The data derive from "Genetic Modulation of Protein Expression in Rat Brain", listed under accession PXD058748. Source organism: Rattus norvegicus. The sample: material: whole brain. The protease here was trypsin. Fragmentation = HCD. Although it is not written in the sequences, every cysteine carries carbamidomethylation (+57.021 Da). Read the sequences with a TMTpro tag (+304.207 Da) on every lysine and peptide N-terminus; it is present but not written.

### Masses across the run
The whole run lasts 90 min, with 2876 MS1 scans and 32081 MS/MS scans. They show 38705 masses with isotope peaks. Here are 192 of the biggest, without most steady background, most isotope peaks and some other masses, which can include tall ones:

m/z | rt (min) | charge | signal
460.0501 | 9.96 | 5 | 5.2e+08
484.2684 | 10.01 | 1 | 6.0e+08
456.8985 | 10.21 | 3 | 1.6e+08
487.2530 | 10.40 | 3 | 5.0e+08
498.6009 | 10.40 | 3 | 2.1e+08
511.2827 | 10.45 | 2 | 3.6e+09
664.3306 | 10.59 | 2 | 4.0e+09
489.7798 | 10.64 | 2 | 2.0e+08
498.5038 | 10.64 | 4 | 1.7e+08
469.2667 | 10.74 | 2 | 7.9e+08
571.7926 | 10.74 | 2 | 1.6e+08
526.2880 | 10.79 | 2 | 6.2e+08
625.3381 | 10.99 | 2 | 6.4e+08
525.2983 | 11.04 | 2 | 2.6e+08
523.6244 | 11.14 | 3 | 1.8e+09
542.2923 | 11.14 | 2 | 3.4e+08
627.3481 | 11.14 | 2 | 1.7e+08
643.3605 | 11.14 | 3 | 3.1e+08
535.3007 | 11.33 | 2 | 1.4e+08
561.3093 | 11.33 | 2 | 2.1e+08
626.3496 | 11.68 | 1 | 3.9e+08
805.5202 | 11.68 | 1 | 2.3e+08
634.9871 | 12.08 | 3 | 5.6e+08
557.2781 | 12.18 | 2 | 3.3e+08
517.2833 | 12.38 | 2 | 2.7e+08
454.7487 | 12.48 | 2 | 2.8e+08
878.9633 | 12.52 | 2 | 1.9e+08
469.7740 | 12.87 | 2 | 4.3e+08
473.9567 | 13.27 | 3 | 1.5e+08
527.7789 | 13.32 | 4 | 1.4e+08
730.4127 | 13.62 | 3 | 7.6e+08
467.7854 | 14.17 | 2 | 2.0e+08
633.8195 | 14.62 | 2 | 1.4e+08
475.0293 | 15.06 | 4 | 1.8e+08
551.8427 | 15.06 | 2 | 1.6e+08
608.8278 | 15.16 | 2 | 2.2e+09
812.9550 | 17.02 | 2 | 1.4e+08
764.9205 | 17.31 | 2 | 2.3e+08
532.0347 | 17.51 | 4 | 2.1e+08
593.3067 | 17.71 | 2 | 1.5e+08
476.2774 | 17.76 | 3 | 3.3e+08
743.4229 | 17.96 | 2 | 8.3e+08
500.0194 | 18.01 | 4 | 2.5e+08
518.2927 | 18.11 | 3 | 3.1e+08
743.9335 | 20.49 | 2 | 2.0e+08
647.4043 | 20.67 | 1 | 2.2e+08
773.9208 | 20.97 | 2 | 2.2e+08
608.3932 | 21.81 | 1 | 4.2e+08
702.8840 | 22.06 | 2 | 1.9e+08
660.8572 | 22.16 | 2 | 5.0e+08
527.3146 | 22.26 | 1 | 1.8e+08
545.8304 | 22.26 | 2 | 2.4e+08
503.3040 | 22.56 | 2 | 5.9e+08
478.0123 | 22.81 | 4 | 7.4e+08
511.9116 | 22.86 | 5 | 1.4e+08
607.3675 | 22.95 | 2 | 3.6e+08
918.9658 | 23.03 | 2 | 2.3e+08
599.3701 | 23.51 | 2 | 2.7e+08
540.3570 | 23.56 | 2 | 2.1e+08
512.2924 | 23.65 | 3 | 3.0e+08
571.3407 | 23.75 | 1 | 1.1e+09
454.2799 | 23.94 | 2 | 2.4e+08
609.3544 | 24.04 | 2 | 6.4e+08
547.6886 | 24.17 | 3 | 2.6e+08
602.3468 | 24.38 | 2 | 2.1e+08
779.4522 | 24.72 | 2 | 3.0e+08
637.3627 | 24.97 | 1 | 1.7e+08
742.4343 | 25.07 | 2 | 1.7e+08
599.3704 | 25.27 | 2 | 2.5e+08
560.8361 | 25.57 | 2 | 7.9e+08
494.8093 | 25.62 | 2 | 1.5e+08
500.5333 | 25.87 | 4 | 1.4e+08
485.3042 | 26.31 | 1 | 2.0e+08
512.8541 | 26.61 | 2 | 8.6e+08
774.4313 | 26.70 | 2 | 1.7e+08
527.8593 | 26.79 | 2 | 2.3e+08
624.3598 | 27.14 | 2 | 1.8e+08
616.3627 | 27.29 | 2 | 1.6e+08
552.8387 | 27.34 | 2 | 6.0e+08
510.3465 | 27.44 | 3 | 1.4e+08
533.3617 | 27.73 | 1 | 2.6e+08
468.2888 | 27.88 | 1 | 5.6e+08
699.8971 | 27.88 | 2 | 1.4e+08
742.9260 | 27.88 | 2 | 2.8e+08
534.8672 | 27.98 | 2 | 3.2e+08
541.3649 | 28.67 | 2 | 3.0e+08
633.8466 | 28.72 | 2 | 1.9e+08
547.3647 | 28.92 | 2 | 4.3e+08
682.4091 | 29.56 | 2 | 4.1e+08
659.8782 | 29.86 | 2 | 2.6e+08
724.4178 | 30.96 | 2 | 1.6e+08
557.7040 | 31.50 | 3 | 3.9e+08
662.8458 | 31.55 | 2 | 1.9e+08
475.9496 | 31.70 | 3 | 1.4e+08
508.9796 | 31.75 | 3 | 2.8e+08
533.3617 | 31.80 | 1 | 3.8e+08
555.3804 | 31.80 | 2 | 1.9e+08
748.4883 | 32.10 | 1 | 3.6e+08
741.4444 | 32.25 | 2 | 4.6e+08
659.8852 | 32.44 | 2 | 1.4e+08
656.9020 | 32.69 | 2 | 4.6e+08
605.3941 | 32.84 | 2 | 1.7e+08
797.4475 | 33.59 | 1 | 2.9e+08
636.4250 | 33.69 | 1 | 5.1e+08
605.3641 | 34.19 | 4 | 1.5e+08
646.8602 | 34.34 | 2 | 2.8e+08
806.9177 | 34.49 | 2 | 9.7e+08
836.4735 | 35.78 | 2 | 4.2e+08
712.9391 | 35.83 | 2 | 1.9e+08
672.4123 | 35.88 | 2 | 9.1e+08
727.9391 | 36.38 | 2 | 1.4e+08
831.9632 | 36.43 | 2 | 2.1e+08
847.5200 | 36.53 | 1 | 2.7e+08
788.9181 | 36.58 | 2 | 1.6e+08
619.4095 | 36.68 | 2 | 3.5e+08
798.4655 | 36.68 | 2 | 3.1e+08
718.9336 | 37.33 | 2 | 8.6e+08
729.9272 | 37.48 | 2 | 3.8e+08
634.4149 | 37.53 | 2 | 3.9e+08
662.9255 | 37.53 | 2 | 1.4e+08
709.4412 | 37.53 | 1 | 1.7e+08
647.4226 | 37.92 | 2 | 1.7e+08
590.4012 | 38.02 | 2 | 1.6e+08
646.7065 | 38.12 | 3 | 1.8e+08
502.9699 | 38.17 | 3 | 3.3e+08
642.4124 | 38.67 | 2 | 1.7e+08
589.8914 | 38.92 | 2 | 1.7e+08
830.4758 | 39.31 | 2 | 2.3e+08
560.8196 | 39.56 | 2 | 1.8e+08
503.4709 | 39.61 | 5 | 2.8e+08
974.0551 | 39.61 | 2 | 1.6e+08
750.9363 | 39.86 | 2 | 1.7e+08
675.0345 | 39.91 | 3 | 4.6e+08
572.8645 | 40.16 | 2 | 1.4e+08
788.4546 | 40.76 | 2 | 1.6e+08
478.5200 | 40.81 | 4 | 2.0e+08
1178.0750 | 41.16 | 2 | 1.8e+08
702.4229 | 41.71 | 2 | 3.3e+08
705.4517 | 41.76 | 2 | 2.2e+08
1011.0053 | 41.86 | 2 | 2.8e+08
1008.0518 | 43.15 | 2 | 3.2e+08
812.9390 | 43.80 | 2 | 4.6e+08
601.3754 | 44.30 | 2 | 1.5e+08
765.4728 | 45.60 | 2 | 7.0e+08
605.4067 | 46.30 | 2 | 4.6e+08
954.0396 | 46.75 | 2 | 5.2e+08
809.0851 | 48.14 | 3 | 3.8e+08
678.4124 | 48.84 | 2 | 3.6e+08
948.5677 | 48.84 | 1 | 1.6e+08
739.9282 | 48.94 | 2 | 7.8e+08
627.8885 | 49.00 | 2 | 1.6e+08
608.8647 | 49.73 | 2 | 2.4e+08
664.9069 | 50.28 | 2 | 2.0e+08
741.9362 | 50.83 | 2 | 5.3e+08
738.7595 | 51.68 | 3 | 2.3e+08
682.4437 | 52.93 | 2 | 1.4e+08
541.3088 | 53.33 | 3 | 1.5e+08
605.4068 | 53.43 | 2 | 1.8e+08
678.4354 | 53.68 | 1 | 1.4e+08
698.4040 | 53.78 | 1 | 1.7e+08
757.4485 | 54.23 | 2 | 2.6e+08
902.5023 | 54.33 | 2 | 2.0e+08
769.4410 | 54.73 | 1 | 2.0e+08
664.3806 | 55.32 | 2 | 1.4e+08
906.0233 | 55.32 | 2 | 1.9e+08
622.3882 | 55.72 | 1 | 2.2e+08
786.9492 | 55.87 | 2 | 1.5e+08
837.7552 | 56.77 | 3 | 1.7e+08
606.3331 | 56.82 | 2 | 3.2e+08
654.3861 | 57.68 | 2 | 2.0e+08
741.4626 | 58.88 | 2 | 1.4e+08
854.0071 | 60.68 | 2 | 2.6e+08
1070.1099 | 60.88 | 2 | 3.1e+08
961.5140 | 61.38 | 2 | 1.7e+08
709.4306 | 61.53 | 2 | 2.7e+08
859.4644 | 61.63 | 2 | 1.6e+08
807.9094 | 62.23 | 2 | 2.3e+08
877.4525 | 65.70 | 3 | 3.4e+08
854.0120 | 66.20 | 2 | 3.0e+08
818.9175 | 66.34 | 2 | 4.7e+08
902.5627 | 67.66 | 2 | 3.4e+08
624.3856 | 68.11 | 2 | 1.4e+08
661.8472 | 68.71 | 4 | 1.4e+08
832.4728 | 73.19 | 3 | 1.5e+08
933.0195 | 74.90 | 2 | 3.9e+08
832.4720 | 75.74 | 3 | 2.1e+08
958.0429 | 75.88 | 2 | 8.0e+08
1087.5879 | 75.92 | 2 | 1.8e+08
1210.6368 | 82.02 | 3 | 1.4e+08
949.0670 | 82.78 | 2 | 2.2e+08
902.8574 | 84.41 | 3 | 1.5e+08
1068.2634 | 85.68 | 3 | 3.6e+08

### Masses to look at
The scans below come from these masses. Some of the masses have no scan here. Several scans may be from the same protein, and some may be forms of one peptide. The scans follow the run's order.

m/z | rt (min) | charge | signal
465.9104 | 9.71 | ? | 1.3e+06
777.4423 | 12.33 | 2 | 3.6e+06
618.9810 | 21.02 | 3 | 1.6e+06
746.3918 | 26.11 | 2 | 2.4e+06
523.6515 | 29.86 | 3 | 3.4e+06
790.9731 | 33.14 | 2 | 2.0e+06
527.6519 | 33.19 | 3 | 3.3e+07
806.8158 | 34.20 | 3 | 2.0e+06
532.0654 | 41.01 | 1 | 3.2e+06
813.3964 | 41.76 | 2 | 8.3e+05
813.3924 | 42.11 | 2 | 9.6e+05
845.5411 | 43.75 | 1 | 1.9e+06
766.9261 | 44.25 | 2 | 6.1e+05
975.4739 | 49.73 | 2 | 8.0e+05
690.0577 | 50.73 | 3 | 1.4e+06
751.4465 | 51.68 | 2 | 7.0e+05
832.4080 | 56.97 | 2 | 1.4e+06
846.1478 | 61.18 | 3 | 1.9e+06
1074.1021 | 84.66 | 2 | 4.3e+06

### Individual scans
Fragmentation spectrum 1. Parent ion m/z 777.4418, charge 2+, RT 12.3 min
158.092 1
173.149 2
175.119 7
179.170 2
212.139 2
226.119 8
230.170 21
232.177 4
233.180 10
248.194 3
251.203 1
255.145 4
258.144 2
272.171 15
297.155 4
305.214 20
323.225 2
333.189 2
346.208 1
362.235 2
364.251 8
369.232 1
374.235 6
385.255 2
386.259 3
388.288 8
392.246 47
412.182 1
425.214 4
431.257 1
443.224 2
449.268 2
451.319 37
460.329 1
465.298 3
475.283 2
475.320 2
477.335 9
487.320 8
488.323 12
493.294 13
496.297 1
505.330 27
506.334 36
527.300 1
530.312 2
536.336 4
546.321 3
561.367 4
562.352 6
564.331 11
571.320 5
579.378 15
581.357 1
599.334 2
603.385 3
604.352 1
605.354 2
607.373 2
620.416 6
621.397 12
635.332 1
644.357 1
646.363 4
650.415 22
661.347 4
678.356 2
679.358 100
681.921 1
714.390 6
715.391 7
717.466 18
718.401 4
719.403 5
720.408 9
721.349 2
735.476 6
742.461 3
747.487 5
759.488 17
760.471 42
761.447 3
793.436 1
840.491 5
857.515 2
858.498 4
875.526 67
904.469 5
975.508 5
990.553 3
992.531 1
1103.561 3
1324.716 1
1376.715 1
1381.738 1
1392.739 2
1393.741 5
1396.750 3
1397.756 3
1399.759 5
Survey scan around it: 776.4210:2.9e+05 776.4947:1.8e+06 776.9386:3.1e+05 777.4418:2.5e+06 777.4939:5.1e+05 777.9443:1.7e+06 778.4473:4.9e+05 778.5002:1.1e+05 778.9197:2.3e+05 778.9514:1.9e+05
Ions assigned: 679.358 b(4); 875.526 y(5); 392.246 b(1); 451.319 y(1); 650.415 y(3); 305.214 whole tag; 579.378 y(2); 493.294 b(2); 564.331 b(3); 226.119 PQ internal; 364.251 a(1); 562.352 y(2)-NH3; 904.469 b(6); 975.508 b(7); 661.347 b(4)-H2O; 425.214 PQAQ internal; 297.155 PQA internal; 536.336 a(3); 561.367 y(2)-H2O; 858.498 y(5)-NH3; 1103.561 b(8); 761.447 y(4)-NH3; 465.298 a(2); 546.321 b(3)-H2O; 990.553 y(6); 475.283 b(2)-H2O; 412.182 ADPQ internal
Proposed peptide: STADPQAQK (prob. 0.99)
Protein: Heat shock 70 kDa protein 14 (Hspa14, Q6AYB4)

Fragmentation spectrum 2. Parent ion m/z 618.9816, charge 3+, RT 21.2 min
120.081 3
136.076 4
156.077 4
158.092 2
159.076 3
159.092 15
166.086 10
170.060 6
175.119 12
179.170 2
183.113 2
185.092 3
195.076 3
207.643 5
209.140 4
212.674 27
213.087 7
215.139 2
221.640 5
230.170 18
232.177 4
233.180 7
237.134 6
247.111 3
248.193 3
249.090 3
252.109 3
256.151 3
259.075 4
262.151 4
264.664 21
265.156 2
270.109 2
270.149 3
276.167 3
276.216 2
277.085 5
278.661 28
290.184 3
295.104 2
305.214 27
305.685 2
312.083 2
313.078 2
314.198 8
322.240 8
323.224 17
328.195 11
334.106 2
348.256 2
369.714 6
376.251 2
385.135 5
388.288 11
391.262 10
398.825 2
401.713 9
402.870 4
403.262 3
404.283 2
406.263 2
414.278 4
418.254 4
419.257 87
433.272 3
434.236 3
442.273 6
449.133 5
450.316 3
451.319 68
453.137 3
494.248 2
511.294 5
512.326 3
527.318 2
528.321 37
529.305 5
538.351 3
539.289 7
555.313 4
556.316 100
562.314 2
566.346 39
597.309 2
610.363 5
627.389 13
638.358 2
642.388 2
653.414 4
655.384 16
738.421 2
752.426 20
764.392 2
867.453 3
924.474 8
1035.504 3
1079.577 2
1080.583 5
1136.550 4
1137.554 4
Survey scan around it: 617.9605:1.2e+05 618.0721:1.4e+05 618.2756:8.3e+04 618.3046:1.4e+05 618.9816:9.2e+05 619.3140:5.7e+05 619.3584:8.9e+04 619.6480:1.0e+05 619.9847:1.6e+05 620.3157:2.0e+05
Ions assigned: 556.316 b(2); 419.257 b(1); 451.319 y(1); 566.346 y(2); 528.321 a(2); 278.661 b(2) 2+; 305.214 whole tag; 752.426 y(3); 655.384 b(3); 159.092 imm. W; 627.389 a(3); 328.195 b(3) 2+; 391.262 a(1); 401.713 b(4) 2+; 924.474 y(5); 539.289 b(2)-NH3; 237.134 HV internal; 449.133 M[Oxidation]EGD internal; 277.085 M[Oxidation]E internal; 259.075 M[Oxidation]E-H2O internal; 1137.554 y(7)-CH4SO isotope; 209.140 HV-CO internal; 1136.550 y(7)-CH4SO; 867.453 y(4); 247.111 VM[Oxidation] internal; 249.090 M[Oxidation]E-CO internal; 1035.504 y(6)-H2O; 270.149 b(2)-NH3 2+; 638.358 b(3)-NH3; 334.106 M[Oxidation]EG internal; 738.421 b(4)-CH4SO
Proposed peptide: NHVM[Oxidation]EGDWDK (prob. 0.99)
Protein: WD repeat-containing protein 26 (Wdr26, F1LTR1)

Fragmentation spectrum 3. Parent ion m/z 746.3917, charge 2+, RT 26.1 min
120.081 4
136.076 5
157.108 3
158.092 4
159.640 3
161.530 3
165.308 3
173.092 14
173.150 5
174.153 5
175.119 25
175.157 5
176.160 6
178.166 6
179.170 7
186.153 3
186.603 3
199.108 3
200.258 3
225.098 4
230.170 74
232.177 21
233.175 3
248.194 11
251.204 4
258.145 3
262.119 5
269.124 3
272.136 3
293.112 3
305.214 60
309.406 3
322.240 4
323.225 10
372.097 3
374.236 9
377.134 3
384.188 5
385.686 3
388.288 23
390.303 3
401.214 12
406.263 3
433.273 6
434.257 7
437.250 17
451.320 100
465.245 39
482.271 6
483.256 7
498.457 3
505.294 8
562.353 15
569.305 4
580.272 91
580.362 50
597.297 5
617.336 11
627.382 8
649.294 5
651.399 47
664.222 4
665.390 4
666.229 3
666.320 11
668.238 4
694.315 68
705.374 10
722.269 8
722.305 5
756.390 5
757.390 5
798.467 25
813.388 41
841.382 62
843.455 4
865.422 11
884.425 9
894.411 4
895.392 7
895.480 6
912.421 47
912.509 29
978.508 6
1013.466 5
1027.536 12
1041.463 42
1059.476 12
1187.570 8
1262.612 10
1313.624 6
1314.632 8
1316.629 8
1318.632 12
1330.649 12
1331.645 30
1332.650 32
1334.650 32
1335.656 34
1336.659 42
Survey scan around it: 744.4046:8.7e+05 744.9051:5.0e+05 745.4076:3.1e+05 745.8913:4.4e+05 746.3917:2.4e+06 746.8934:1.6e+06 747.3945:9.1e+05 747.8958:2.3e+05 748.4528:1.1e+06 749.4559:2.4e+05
Ions assigned: 451.320 y(1); 580.272 b(2); 694.315 b(3); 841.382 b(4); 305.214 whole tag; 580.362 y(2); 651.399 y(3); 912.421 b(5); 1041.463 b(6); 813.388 a(4); 465.245 b(1); 912.509 y(5); 798.467 y(4); 437.250 a(1); 562.353 y(2)-H2O; 1027.536 y(6); 666.320 a(3); 884.425 a(5); 895.392 b(5)-NH3; 895.480 y(5)-NH3; 1013.466 a(6); 262.119 NF internal; 894.411 b(5)-H2O; 120.081 imm. F
Proposed peptide: CDNFAEK (prob. 0.99)
Protein: BCAS3 microtubule associated cell migration factor (Bcas3, A0A8I6GK77)

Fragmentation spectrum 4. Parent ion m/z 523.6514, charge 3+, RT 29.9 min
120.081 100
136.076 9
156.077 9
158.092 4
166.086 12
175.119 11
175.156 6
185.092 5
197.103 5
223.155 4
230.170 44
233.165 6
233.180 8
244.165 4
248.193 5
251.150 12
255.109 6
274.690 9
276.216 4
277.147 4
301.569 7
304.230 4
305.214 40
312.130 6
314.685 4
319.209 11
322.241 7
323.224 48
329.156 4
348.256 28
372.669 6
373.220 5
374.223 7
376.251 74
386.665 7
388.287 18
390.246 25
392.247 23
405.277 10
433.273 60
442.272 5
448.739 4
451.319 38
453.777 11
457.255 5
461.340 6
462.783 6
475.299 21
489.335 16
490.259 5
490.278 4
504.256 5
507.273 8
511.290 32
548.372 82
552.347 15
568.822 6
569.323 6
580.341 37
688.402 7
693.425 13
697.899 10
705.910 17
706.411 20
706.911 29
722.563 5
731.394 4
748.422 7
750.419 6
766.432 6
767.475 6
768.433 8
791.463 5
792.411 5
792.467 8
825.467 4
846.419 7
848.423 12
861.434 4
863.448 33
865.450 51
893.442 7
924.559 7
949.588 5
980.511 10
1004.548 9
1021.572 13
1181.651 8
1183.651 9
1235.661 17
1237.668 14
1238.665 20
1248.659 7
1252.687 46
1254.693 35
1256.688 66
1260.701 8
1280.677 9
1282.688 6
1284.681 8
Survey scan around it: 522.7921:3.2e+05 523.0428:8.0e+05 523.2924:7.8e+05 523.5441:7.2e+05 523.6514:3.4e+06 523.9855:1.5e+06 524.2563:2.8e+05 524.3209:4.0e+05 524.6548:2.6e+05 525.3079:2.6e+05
Ions assigned: 120.081 imm. F; 548.372 y(2); 433.273 b(1); 305.214 whole tag; 451.319 y(1); 580.341 b(2); 511.290 b(6) 2+; 552.347 a(2); 693.425 b(3); 1021.572 b(6); 453.777 b(5) 2+; 405.277 a(1); 1004.548 b(6)-NH3; 274.690 y(2) 2+; 329.156 GRD internal
Proposed peptide: QFLGRDPK (prob. 0.95)
Protein: Thimet oligopeptidase (Thop1, P24155)

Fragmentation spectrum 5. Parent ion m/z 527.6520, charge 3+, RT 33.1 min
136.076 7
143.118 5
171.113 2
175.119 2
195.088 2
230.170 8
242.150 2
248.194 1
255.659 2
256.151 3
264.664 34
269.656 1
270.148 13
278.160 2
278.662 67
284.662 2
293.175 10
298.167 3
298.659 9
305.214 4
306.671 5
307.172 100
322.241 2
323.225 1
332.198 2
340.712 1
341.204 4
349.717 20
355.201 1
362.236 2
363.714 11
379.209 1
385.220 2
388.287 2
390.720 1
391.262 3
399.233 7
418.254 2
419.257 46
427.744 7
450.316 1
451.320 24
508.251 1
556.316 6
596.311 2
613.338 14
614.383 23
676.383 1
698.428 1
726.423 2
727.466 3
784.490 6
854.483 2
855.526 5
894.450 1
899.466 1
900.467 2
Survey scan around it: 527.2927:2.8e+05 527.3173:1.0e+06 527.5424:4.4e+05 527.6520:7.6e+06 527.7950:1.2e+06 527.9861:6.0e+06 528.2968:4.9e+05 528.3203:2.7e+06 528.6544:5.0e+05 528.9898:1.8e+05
Ions assigned: 307.172 b(3) 2+; 278.662 b(2) 2+; 419.257 b(1); 451.320 y(1); 614.383 y(2); 613.338 b(3); 270.148 b(2)-NH3 2+; 363.714 b(4) 2+; 298.659 b(3)-NH3 2+; 399.233 b(5) 2+; 427.744 b(6) 2+; 136.076 imm. Y; 556.316 b(2); 784.490 y(4); 143.118 GI-CO internal; 855.526 y(5); 305.214 whole tag; 298.167 b(3)-H2O 2+; 391.262 a(1); 727.466 y(3); 171.113 GI internal; 242.150 GIA internal; 596.311 b(3)-NH3; 195.088 HG internal; 854.483 b(6); 726.423 b(4); 379.209 HGIA internal; 698.428 a(4); 269.656 b(2)-H2O 2+; 355.201 b(4)-NH3 2+; 390.720 b(5)-NH3 2+
Proposed peptide: NHGIAGLYK (prob. 0.99)
Protein: Mitochondrial glutamate carrier 1 (Slc25a22, A0A0G2K5L2)

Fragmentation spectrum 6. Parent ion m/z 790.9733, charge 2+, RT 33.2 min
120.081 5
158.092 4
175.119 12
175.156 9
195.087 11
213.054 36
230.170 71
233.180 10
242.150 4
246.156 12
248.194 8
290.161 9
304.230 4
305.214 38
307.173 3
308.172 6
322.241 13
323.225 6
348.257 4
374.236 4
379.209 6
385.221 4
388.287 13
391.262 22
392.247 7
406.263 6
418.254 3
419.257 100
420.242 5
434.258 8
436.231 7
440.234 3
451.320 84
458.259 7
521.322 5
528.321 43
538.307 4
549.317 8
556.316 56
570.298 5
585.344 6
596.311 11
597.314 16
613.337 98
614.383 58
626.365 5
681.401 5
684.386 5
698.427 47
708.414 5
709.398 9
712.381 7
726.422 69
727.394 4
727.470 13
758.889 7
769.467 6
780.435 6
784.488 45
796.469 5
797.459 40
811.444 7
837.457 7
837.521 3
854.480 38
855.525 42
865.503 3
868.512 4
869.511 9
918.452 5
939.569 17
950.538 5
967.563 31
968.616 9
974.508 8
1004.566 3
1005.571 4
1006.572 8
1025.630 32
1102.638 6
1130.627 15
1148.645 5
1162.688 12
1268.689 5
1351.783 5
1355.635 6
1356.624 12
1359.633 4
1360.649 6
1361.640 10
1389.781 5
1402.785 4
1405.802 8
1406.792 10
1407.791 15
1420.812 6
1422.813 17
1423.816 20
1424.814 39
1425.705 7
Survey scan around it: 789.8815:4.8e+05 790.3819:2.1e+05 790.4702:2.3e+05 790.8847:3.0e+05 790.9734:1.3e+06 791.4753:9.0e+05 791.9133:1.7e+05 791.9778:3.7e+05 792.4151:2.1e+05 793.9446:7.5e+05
The same neutral mass as scan 5, in a different charge state and at about the same time. Recurring here: that scan's b(3), b(4), b(6), y(1), y(2), y(3), y(4) and y(5).
Ions assigned: 419.257 b(1); 613.337 b(3); 451.320 y(1); 726.422 b(4); 614.383 y(2); 556.316 b(2); 698.427 a(4); 784.488 y(4); 528.321 a(2); 855.525 y(5); 797.459 b(5); 854.480 b(6); 305.214 whole tag; 1025.630 y(7); 967.563 b(7); 391.262 a(1); 939.569 a(7); 1130.627 b(8); 727.470 y(3); 1162.688 y(8); 195.087 HG internal; 596.311 b(3)-NH3; 709.398 b(4)-NH3; 968.616 y(6); 837.457 b(6)-NH3; 769.467 a(5); 780.435 b(5)-NH3; 1102.638 a(8); 585.344 a(3); 308.172 HGI internal; 379.209 HGIA internal; 708.414 b(4)-H2O; 950.538 b(7)-NH3; 242.150 GIA internal; 538.307 b(2)-H2O
Proposed peptide: NHGIAGLYK (prob. 0.99)
Protein: Mitochondrial glutamate carrier 1 (Slc25a22, A0A0G2K5L2)

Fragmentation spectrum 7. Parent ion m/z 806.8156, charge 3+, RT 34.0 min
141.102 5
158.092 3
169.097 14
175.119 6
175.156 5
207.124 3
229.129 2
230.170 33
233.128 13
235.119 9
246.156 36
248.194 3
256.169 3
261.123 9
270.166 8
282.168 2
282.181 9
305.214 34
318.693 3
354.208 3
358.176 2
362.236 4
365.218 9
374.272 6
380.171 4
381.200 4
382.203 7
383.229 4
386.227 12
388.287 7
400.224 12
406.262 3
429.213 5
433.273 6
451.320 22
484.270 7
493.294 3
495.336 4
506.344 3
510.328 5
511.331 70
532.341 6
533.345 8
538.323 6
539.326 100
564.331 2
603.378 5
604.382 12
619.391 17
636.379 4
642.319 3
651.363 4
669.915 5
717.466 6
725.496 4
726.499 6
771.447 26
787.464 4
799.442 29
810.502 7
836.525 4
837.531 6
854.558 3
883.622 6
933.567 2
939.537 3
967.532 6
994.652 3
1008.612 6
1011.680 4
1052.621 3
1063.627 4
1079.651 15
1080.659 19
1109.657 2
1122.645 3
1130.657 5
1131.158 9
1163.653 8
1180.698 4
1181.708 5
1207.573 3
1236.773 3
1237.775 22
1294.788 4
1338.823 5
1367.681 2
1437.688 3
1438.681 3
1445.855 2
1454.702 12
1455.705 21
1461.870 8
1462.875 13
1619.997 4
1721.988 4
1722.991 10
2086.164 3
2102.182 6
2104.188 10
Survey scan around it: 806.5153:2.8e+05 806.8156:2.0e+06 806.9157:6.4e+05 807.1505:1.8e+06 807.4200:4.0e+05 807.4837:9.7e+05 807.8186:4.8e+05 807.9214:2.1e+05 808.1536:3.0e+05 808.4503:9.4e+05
Ions assigned: 539.326 b(2); 511.331 a(2); 305.214 whole tag; 799.442 b(4); 771.447 a(4); 451.320 y(1); 1237.775 y(5); 619.391 y(5) 2+; 400.224 b(4) 2+; 282.181 PAL internal; 270.166 b(2) 2+; 1163.653 b(8)-H2O; 484.270 b(6) 2+; 810.502 y(9) 2+; 883.622 y(2); 374.272 a(1); 967.532 b(6); 429.213 PYPA internal; 1338.823 y(6); 669.915 y(6) 2+; 787.464 PEQK internal; 383.229 PALT internal; 636.379 b(3); 1619.997 y(9); 1011.680 y(3); 506.344 y(3) 2+; 939.537 a(6); 994.652 y(3)-NH3; 318.693 b(3) 2+; 358.176 PYP internal
Proposed peptide: PHPYPALTPEQKK (prob. 0.99)
Protein: Fructose-bisphosphate aldolase A (Aldoa, P05065)
Probable second peptide in the scan: TSASIGSLCADAR, 2+, precursor 806.92. Ions: 175.119 y(1); 246.156 y(2); 493.294 b(2); 564.331 b(3); 651.363 b(4); 1207.573 y(12); 1367.681 b(11)

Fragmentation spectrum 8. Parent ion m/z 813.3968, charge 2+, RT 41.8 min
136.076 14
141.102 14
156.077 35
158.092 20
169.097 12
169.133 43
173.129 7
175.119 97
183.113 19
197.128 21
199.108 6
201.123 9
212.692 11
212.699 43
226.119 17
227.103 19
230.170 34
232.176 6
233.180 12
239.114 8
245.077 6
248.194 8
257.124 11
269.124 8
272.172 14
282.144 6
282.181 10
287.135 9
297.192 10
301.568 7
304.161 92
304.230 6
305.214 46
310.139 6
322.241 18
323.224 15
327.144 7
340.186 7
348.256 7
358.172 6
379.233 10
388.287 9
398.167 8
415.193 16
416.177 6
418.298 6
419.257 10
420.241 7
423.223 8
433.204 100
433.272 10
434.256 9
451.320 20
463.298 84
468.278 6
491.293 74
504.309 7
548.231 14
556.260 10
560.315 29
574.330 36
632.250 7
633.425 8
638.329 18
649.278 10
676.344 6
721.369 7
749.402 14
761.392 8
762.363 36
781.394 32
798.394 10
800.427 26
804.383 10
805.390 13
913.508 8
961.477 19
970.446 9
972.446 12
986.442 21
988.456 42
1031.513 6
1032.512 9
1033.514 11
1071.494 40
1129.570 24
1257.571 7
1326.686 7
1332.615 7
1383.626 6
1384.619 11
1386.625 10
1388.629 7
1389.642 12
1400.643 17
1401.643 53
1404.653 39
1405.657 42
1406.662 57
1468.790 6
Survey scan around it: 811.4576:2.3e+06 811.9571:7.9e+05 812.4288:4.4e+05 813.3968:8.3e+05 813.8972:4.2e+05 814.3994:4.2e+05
Ions assigned: 433.204 y(3); 175.119 y(1); 304.161 y(2); 463.298 a(1); 491.293 b(1); 305.214 whole tag; 988.456 y(8); 1071.494 y(9)-CH4SO; 762.363 y(6); 574.330 b(2)-CH4SO; 781.394 prec-CH4SO 2+; 800.427 b(4)-CH4SO; 158.092 y(1)-NH3; 638.329 b(2); 415.193 y(3)-H2O; 548.231 y(4); 649.278 y(5); 804.383 prec-H2O 2+; 556.260 PEITD internal; 287.135 y(2)-NH3; 970.446 y(8)-H2O; 913.508 b(5)-CH4SO; 632.250 y(5)-NH3; 340.186 PEI internal; 416.177 y(3)-NH3
Proposed peptide: WM[Oxidation]PEITDEER (prob. 0.99)
Protein: Afamin (Afm, P36953)

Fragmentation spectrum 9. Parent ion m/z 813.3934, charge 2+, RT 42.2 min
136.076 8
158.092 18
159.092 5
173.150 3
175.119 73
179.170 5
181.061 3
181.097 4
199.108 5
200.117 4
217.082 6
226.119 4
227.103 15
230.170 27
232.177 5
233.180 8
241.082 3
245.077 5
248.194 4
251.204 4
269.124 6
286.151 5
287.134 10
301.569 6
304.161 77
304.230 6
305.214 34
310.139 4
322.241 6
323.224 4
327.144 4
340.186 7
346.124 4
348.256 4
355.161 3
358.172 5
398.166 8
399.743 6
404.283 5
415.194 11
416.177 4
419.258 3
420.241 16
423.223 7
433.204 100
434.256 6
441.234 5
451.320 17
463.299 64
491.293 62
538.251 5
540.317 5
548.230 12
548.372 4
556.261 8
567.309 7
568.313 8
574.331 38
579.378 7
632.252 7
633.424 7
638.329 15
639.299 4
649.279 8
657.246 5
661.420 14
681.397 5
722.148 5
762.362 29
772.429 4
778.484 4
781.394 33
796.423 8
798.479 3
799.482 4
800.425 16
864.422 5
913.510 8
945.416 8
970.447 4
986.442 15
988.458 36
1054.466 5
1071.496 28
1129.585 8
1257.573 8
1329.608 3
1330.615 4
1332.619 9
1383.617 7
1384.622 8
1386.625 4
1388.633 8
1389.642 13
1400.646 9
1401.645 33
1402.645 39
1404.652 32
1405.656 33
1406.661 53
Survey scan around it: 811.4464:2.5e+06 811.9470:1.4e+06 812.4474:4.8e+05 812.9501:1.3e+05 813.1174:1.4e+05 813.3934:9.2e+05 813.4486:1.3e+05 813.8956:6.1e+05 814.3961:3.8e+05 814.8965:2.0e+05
Same precursor as scan 8 and at about the same time. The peaks in common include scan 8's b(2), y(1), y(2), y(3), y(4), y(5), y(6) and y(8).
Ions assigned: 433.204 y(3); 304.161 y(2); 175.119 y(1); 463.299 a(1); 491.293 b(1); 574.331 b(2)-CH4SO; 988.458 y(8); 305.214 whole tag; 781.394 prec-CH4SO 2+; 762.362 y(6); 1071.496 y(9)-CH4SO; 158.092 y(1)-NH3; 800.425 b(4)-CH4SO; 638.329 b(2); 227.103 PE internal; 548.230 y(4); 415.194 y(3)-H2O; 287.134 y(2)-NH3; 1129.585 b(7)-CH4SO; 556.261 PEITD internal; 649.279 y(5); 913.510 b(5)-CH4SO; 632.252 y(5)-NH3; 340.186 PEI internal; 217.082 TD internal; 864.422 b(4); 286.151 y(2)-H2O; 159.092 imm. W; 441.234 PEIT internal; 199.108 PE-CO internal; 245.077 DE internal; 416.177 y(3)-NH3; 970.447 y(8)-H2O; 346.124 TDE internal
Proposed peptide: WM[Oxidation]PEITDEER (prob. 0.99)
Protein: Afamin (Afm, P36953)

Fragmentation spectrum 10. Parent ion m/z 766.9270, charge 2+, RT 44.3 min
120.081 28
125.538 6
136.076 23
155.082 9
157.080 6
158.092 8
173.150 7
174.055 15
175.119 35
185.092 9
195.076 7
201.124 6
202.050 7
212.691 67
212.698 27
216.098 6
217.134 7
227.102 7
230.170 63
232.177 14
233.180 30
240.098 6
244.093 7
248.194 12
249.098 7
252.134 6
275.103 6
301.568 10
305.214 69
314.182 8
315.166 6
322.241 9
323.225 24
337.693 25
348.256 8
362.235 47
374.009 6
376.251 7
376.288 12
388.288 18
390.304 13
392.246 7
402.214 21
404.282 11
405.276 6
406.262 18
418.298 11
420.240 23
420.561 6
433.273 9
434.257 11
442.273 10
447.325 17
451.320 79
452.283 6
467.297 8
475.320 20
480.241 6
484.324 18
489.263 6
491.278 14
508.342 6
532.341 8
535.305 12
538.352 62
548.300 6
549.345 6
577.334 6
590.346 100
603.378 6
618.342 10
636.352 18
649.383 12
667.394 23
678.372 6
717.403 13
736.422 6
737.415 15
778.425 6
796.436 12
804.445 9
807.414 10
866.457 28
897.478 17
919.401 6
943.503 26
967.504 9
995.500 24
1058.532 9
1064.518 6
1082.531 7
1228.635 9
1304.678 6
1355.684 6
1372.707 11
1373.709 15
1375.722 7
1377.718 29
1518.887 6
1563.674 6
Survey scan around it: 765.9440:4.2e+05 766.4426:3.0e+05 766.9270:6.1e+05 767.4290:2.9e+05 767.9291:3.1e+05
Ions assigned: 590.346 b(3); 451.320 y(1); 305.214 whole tag; 538.352 y(2); 362.235 b(1); 866.457 b(5); 120.081 imm. F; 943.503 y(5); 995.500 b(6); 667.394 y(3); 475.320 b(2); 447.325 a(2); 737.415 b(4); 796.436 y(4); 649.383 y(3)-H2O; 1058.532 y(6); 967.504 a(6); 1082.531 b(7); 1064.518 b(7)-H2O; 778.425 y(4)-H2O
Proposed peptide: GLDFEESK (prob. 0.99)
Protein: Transmembrane protein 132D (Tmem132d, Q76HP2)

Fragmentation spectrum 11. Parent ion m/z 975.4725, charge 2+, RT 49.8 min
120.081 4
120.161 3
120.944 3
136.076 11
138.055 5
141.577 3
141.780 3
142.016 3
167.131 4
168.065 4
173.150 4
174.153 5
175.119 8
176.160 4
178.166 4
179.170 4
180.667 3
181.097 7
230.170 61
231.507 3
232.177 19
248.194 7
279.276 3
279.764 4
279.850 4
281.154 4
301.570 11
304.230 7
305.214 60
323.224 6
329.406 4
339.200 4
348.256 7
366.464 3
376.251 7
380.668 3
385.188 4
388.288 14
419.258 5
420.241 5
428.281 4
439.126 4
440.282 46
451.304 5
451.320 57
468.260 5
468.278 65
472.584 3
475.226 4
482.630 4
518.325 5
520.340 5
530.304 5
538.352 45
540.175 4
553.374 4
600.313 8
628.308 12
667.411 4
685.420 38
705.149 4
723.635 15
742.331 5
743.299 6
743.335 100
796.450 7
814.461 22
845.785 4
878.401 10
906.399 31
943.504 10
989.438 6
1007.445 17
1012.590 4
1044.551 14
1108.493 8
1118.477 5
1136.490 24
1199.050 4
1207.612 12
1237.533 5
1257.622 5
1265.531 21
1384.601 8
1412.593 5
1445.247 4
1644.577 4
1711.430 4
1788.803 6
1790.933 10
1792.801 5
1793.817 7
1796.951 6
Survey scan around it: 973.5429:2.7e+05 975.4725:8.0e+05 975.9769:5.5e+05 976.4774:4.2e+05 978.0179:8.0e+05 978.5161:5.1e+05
Ions assigned: 743.335 b(3); 468.278 b(1); 305.214 whole tag; 451.320 y(1); 440.282 a(1); 538.352 y(2); 685.420 y(3); 906.399 b(4); 1136.490 b(6); 814.461 y(4); 1265.531 b(7); 1007.445 b(5); 1044.551 y(6); 628.308 b(2); 1207.612 y(7); 136.076 imm. Y; 878.401 a(4); 943.504 y(5); 1384.601 a(8); 600.313 a(2); 1108.493 a(6); 796.450 y(4)-H2O; 989.438 b(5)-H2O; 1237.533 a(7); 520.340 y(2)-H2O; 1412.593 b(8); 1118.477 b(6)-H2O; 439.126 CDY internal; 120.081 imm. F; 667.411 y(3)-H2O; 540.175 CDYT internal
Proposed peptide: YCDYTEEFSK (prob. 0.99)
Protein: Phosphatidylinositol-3,5-bisphosphate 3-phosphatase MTMR6 (Mtmr6, A0A0G2JXT6)

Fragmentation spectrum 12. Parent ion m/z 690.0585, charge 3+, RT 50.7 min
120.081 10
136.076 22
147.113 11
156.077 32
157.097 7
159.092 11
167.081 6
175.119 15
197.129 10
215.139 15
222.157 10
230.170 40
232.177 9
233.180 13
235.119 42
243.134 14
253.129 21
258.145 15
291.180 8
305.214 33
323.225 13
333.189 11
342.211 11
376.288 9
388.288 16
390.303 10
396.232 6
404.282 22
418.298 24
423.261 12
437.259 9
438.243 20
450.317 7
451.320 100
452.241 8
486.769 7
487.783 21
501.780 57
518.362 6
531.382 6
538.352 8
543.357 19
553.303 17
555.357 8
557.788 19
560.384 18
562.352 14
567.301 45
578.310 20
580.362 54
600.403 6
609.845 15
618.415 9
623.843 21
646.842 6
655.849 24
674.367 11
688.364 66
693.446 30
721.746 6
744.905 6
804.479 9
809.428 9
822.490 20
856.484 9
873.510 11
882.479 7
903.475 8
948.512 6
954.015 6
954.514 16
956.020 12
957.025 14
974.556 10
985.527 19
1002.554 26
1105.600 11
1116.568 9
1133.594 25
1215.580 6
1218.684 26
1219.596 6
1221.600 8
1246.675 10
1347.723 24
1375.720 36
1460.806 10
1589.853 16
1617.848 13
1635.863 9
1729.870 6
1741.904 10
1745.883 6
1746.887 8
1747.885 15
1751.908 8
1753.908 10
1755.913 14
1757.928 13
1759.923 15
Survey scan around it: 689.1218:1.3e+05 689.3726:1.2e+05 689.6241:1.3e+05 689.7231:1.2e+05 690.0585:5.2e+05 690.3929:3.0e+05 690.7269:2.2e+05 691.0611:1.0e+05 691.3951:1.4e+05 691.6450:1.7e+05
Ions assigned: 451.320 y(1); 688.364 b(9) 2+; 501.780 b(6) 2+; 580.362 y(2); 567.301 b(7) 2+; 1375.720 b(9); 305.214 whole tag; 693.446 y(3); 1002.554 b(6); 1218.684 a(8); 1133.594 b(7); 1347.723 a(9); 404.282 b(1); 623.843 b(8) 2+; 822.490 y(4); 543.357 b(2)-NH3; 985.527 b(6)-NH3; 560.384 b(2); 1589.853 a(11); 215.139 IE-CO internal; 562.352 y(2)-H2O; 243.134 IE internal; 1617.848 b(11); 873.510 b(5); 1105.600 a(7); 1246.675 b(8); 974.556 a(6); 1116.568 b(7)-NH3; 437.259 b(5) 2+; 809.428 b(11) 2+; 376.288 a(1); 856.484 b(5)-NH3; 804.479 y(4)-H2O; 744.905 b(10) 2+
Proposed peptide: VRPSEEMIELEK (prob. 0.99)
Protein: Paralemmin A kinase anchor protein (Pakap, A0A8I6A5A3)

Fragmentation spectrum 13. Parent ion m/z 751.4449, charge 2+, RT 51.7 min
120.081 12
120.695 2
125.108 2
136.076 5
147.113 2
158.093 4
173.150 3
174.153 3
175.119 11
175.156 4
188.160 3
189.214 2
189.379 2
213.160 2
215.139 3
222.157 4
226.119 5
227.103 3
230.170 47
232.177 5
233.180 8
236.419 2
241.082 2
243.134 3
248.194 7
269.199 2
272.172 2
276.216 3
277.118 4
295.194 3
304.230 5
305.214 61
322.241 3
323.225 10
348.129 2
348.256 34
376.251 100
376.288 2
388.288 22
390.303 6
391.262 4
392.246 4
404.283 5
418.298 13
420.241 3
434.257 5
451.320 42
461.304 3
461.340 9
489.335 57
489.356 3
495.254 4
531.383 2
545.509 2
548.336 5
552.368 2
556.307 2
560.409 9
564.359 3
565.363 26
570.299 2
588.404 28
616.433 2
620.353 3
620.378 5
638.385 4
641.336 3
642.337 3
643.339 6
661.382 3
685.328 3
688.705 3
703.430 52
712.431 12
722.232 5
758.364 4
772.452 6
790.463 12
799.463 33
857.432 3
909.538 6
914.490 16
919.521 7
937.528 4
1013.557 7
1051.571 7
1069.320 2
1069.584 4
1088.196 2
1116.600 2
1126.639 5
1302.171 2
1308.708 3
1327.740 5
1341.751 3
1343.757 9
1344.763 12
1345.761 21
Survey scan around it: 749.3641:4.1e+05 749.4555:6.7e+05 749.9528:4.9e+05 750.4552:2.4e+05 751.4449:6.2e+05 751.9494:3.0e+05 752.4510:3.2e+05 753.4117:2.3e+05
Ions assigned: 376.251 b(1); 305.214 whole tag; 489.335 b(2); 703.430 b(4); 451.320 y(1); 348.256 a(1); 799.463 y(4); 588.404 b(3); 565.363 y(2); 914.490 y(5); 120.081 imm. F; 712.431 y(3); 790.463 b(5); 560.409 a(3); 461.340 a(2); 1013.557 y(6); 919.521 b(6)-H2O; 1051.571 b(7); 772.452 b(5)-H2O; 909.538 a(6); 1126.639 y(7); 548.336 y(2)-NH3; 937.528 b(6); 213.160 LV internal
Proposed peptide: ALVDSFNK (prob. 0.99)
Protein: Protein disulfide isomerase Creld1 (Creld1, Q4V7F2)

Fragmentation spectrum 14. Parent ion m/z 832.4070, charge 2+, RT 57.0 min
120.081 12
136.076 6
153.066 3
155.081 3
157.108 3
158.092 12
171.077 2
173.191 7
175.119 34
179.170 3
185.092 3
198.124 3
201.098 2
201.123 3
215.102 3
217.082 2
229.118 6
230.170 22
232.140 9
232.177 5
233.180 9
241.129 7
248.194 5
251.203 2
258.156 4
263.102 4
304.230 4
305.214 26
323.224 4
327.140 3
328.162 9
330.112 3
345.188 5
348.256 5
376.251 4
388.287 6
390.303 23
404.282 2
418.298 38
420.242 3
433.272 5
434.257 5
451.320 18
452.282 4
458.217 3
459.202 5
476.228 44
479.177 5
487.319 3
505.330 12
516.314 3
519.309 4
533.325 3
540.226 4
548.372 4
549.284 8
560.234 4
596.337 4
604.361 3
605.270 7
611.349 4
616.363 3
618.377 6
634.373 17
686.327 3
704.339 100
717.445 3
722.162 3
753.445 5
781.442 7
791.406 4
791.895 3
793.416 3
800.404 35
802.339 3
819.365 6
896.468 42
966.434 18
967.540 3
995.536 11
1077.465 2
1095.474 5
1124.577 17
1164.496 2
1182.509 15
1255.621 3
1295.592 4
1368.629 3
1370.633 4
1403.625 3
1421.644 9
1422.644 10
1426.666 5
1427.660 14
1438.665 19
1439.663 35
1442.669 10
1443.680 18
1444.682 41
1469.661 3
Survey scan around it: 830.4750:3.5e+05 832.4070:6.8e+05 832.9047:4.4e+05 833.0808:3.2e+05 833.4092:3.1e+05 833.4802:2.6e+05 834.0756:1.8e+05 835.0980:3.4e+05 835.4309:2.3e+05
Ions assigned: 704.339 y(6)-CH4SO; 476.228 y(4)-CH4SO; 896.468 b(5); 418.298 b(1); 800.404 prec-CH4SO 2+; 175.119 y(1); 305.214 whole tag; 390.303 a(1); 966.434 y(8)-CH4SO; 634.373 b(3); 1124.577 b(7); 1182.509 y(10)-CH4SO; 505.330 b(2); 158.092 y(1)-NH3; 120.081 imm. F; 995.536 b(6); 781.442 b(4); 605.270 y(5)-CH4SO; 819.365 y(7)-CH4SO; 1095.474 y(9)-CH4SO; 479.177 SEFD internal; 345.188 y(3)-CH4SO; 753.445 a(4); 258.156 y(2)-CH4SO; 540.226 y(4); 616.363 b(3)-H2O; 967.540 a(6); 157.108 y(1)-H2O; 487.319 b(2)-H2O; 1255.621 b(8)
Proposed peptide: LSEFDVEMSM[Oxidation]R (prob. 0.75); or LSEFDVEM[Oxidation]SMR (prob. 0.25)
Too few site-determining ions to place the modification firmly.
Protein: Thimet oligopeptidase (Thop1, P24155)

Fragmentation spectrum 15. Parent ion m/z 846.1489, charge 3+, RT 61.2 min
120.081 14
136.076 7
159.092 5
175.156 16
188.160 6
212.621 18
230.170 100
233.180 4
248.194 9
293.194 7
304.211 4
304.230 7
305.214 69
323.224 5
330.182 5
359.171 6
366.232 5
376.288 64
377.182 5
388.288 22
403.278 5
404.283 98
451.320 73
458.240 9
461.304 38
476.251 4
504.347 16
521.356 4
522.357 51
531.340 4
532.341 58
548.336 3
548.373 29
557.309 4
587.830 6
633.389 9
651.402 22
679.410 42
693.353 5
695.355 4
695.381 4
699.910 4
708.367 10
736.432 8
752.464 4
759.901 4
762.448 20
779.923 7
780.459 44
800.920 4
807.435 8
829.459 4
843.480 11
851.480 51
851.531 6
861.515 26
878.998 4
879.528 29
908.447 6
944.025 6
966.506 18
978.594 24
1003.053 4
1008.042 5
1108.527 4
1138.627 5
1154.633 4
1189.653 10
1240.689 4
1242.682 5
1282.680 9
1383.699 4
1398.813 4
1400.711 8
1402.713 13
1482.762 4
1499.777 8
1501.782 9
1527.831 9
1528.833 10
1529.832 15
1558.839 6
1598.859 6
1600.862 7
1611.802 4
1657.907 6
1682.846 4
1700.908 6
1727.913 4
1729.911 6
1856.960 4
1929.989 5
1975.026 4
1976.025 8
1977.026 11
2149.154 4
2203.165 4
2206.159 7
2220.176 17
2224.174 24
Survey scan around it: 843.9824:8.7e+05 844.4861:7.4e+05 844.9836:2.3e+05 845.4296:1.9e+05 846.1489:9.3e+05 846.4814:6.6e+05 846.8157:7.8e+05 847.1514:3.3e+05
Ions assigned: 404.283 b(1); 451.320 y(1); 305.214 whole tag; 376.288 a(1); 532.341 b(3); 522.357 y(2); 851.480 y(5); 780.459 b(5); 679.410 b(4); 461.304 b(2); 879.528 b(6); 861.515 b(6)-H2O; 978.594 b(7); 651.402 y(3); 762.448 b(5)-H2O; 966.506 y(6); 504.347 a(3); 120.081 imm. F; 843.480 b(10) 2+; 708.367 CKD internal; 633.389 y(3)-H2O; 807.435 VCKD internal; 779.923 y(8) 2+; 1657.907 y(9); 851.531 a(6); 1558.839 y(8); 1138.627 b(8); 1008.042 b(13) 2+; 377.182 GAFT internal; 752.464 a(5); 878.998 b(11) 2+; 829.459 y(9) 2+; 699.910 y(7) 2+; 1003.053 y(12) 2+; 1398.813 y(7); 548.336 KD internal
Proposed peptide: VGAFTVVCKDAEEAK (prob. 0.99)
Protein: Aspartate aminotransferase, mitochondrial (Got2, P00507)

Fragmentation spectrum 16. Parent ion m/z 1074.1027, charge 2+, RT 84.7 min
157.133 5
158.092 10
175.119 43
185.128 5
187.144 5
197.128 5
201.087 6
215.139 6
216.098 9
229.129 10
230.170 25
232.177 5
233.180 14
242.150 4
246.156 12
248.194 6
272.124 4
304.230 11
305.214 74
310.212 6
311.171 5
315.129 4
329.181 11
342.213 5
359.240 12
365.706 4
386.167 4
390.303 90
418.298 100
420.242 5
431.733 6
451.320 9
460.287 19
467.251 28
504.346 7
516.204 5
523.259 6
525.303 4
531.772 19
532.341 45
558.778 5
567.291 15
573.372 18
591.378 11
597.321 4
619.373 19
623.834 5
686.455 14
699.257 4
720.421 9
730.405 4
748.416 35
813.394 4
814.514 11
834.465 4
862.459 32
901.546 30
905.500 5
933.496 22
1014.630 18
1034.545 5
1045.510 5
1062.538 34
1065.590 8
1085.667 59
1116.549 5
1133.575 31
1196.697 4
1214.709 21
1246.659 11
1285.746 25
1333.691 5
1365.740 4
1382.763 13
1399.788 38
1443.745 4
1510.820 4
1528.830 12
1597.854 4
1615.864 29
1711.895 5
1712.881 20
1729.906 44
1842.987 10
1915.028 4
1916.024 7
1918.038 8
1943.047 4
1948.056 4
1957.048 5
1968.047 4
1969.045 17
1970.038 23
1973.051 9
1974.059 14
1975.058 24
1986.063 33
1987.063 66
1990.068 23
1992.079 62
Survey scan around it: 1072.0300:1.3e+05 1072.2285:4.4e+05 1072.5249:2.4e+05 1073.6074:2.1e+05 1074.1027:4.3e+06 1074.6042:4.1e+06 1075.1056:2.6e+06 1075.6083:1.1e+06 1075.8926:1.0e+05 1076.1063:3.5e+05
Ions assigned: 418.298 b(1); 390.303 a(1); 305.214 whole tag; 1085.667 y(10); 532.341 b(2); 1729.906 y(16); 175.119 y(1); 1399.788 y(13); 748.416 b(4); 1062.538 b(7); 862.459 b(5); 1133.575 b(8); 901.546 y(8); 1615.864 y(15); 1285.746 y(12); 933.496 b(6); 1214.709 y(11); 1712.881 y(16)-NH3; 460.287 y(4); 619.373 b(3); 1014.630 y(9); 573.372 y(5); 686.455 y(6); 1382.763 y(13)-NH3; 1528.830 y(14); 246.156 y(2); 359.240 y(3); 1246.659 b(9); 329.181 LSQ internal; 814.514 y(7); 591.378 a(3); 229.129 y(2)-NH3; 158.092 y(1)-NH3; 720.421 a(4); 216.098 SQ internal; 1065.590 prec-NH3 2+; 504.346 a(2); 201.087 AE internal; 215.139 LT internal; 1045.510 b(7)-NH3; 187.144 LT-CO internal; 1711.895 y(16)-H2O; 197.128 LT-H2O internal; 1034.545 a(7); 342.213 y(3)-NH3; 1333.691 b(10); 185.128 AL internal; 157.133 AL-CO internal; 1116.549 b(8)-NH3; 905.500 a(6); 311.171 LSQ-H2O internal; 272.124 AEA internal; 1597.854 y(15)-H2O; 315.129 ENA internal; 834.465 a(5); 1443.745 b(11)-H2O; 386.167 NAEA internal; 730.405 b(4)-H2O; 1510.820 y(14)-H2O; 242.150 QL internal; 1196.697 y(11)-H2O
Proposed peptide: INSENAEALSQLLTLAR (prob. 0.99)
Protein: E3 ubiquitin-protein ligase (Ubr1, D5MTG9)

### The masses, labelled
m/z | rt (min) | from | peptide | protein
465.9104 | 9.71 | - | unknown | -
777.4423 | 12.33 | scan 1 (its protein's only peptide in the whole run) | STADPQAQK | Hspa14 (rests on one peptide)
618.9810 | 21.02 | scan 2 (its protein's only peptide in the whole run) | NHVM[Oxidation]EGDWDK | Wdr26 (rests on one peptide)
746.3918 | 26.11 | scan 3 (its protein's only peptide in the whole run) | CDNFAEK | Bcas3 (rests on one peptide)
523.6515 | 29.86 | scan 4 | QFLGRDPK | Thop1
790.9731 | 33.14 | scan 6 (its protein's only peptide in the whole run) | NHGIAGLYK | Slc25a22 (rests on one peptide)
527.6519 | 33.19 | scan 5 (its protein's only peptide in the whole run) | NHGIAGLYK | Slc25a22 (rests on one peptide)
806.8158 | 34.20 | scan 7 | PHPYPALTPEQKK | Aldoa
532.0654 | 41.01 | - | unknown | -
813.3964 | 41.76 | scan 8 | WM[Oxidation]PEITDEER | Afm
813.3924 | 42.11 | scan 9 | WM[Oxidation]PEITDEER | Afm
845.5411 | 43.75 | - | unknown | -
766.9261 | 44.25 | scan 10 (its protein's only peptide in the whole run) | GLDFEESK | Tmem132d (rests on one peptide)
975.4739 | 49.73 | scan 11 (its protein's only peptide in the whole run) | YCDYTEEFSK | Mtmr6 (rests on one peptide)
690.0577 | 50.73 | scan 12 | VRPSEEMIELEK | Pakap
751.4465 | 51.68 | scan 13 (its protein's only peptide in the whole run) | ALVDSFNK | Creld1 (rests on one peptide)
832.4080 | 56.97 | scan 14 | LSEFDVEMSM[Oxidation]R (site uncertain) | Thop1
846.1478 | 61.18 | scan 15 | VGAFTVVCKDAEEAK | Got2
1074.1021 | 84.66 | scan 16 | INSENAEALSQLLTLAR | Ubr1

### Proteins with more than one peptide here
- Scans 4 and 14: 2 peptides of Thimet oligopeptidase (Thop1, P24155). These scans cover residues 105-115 and 660-667 of its 687 residues.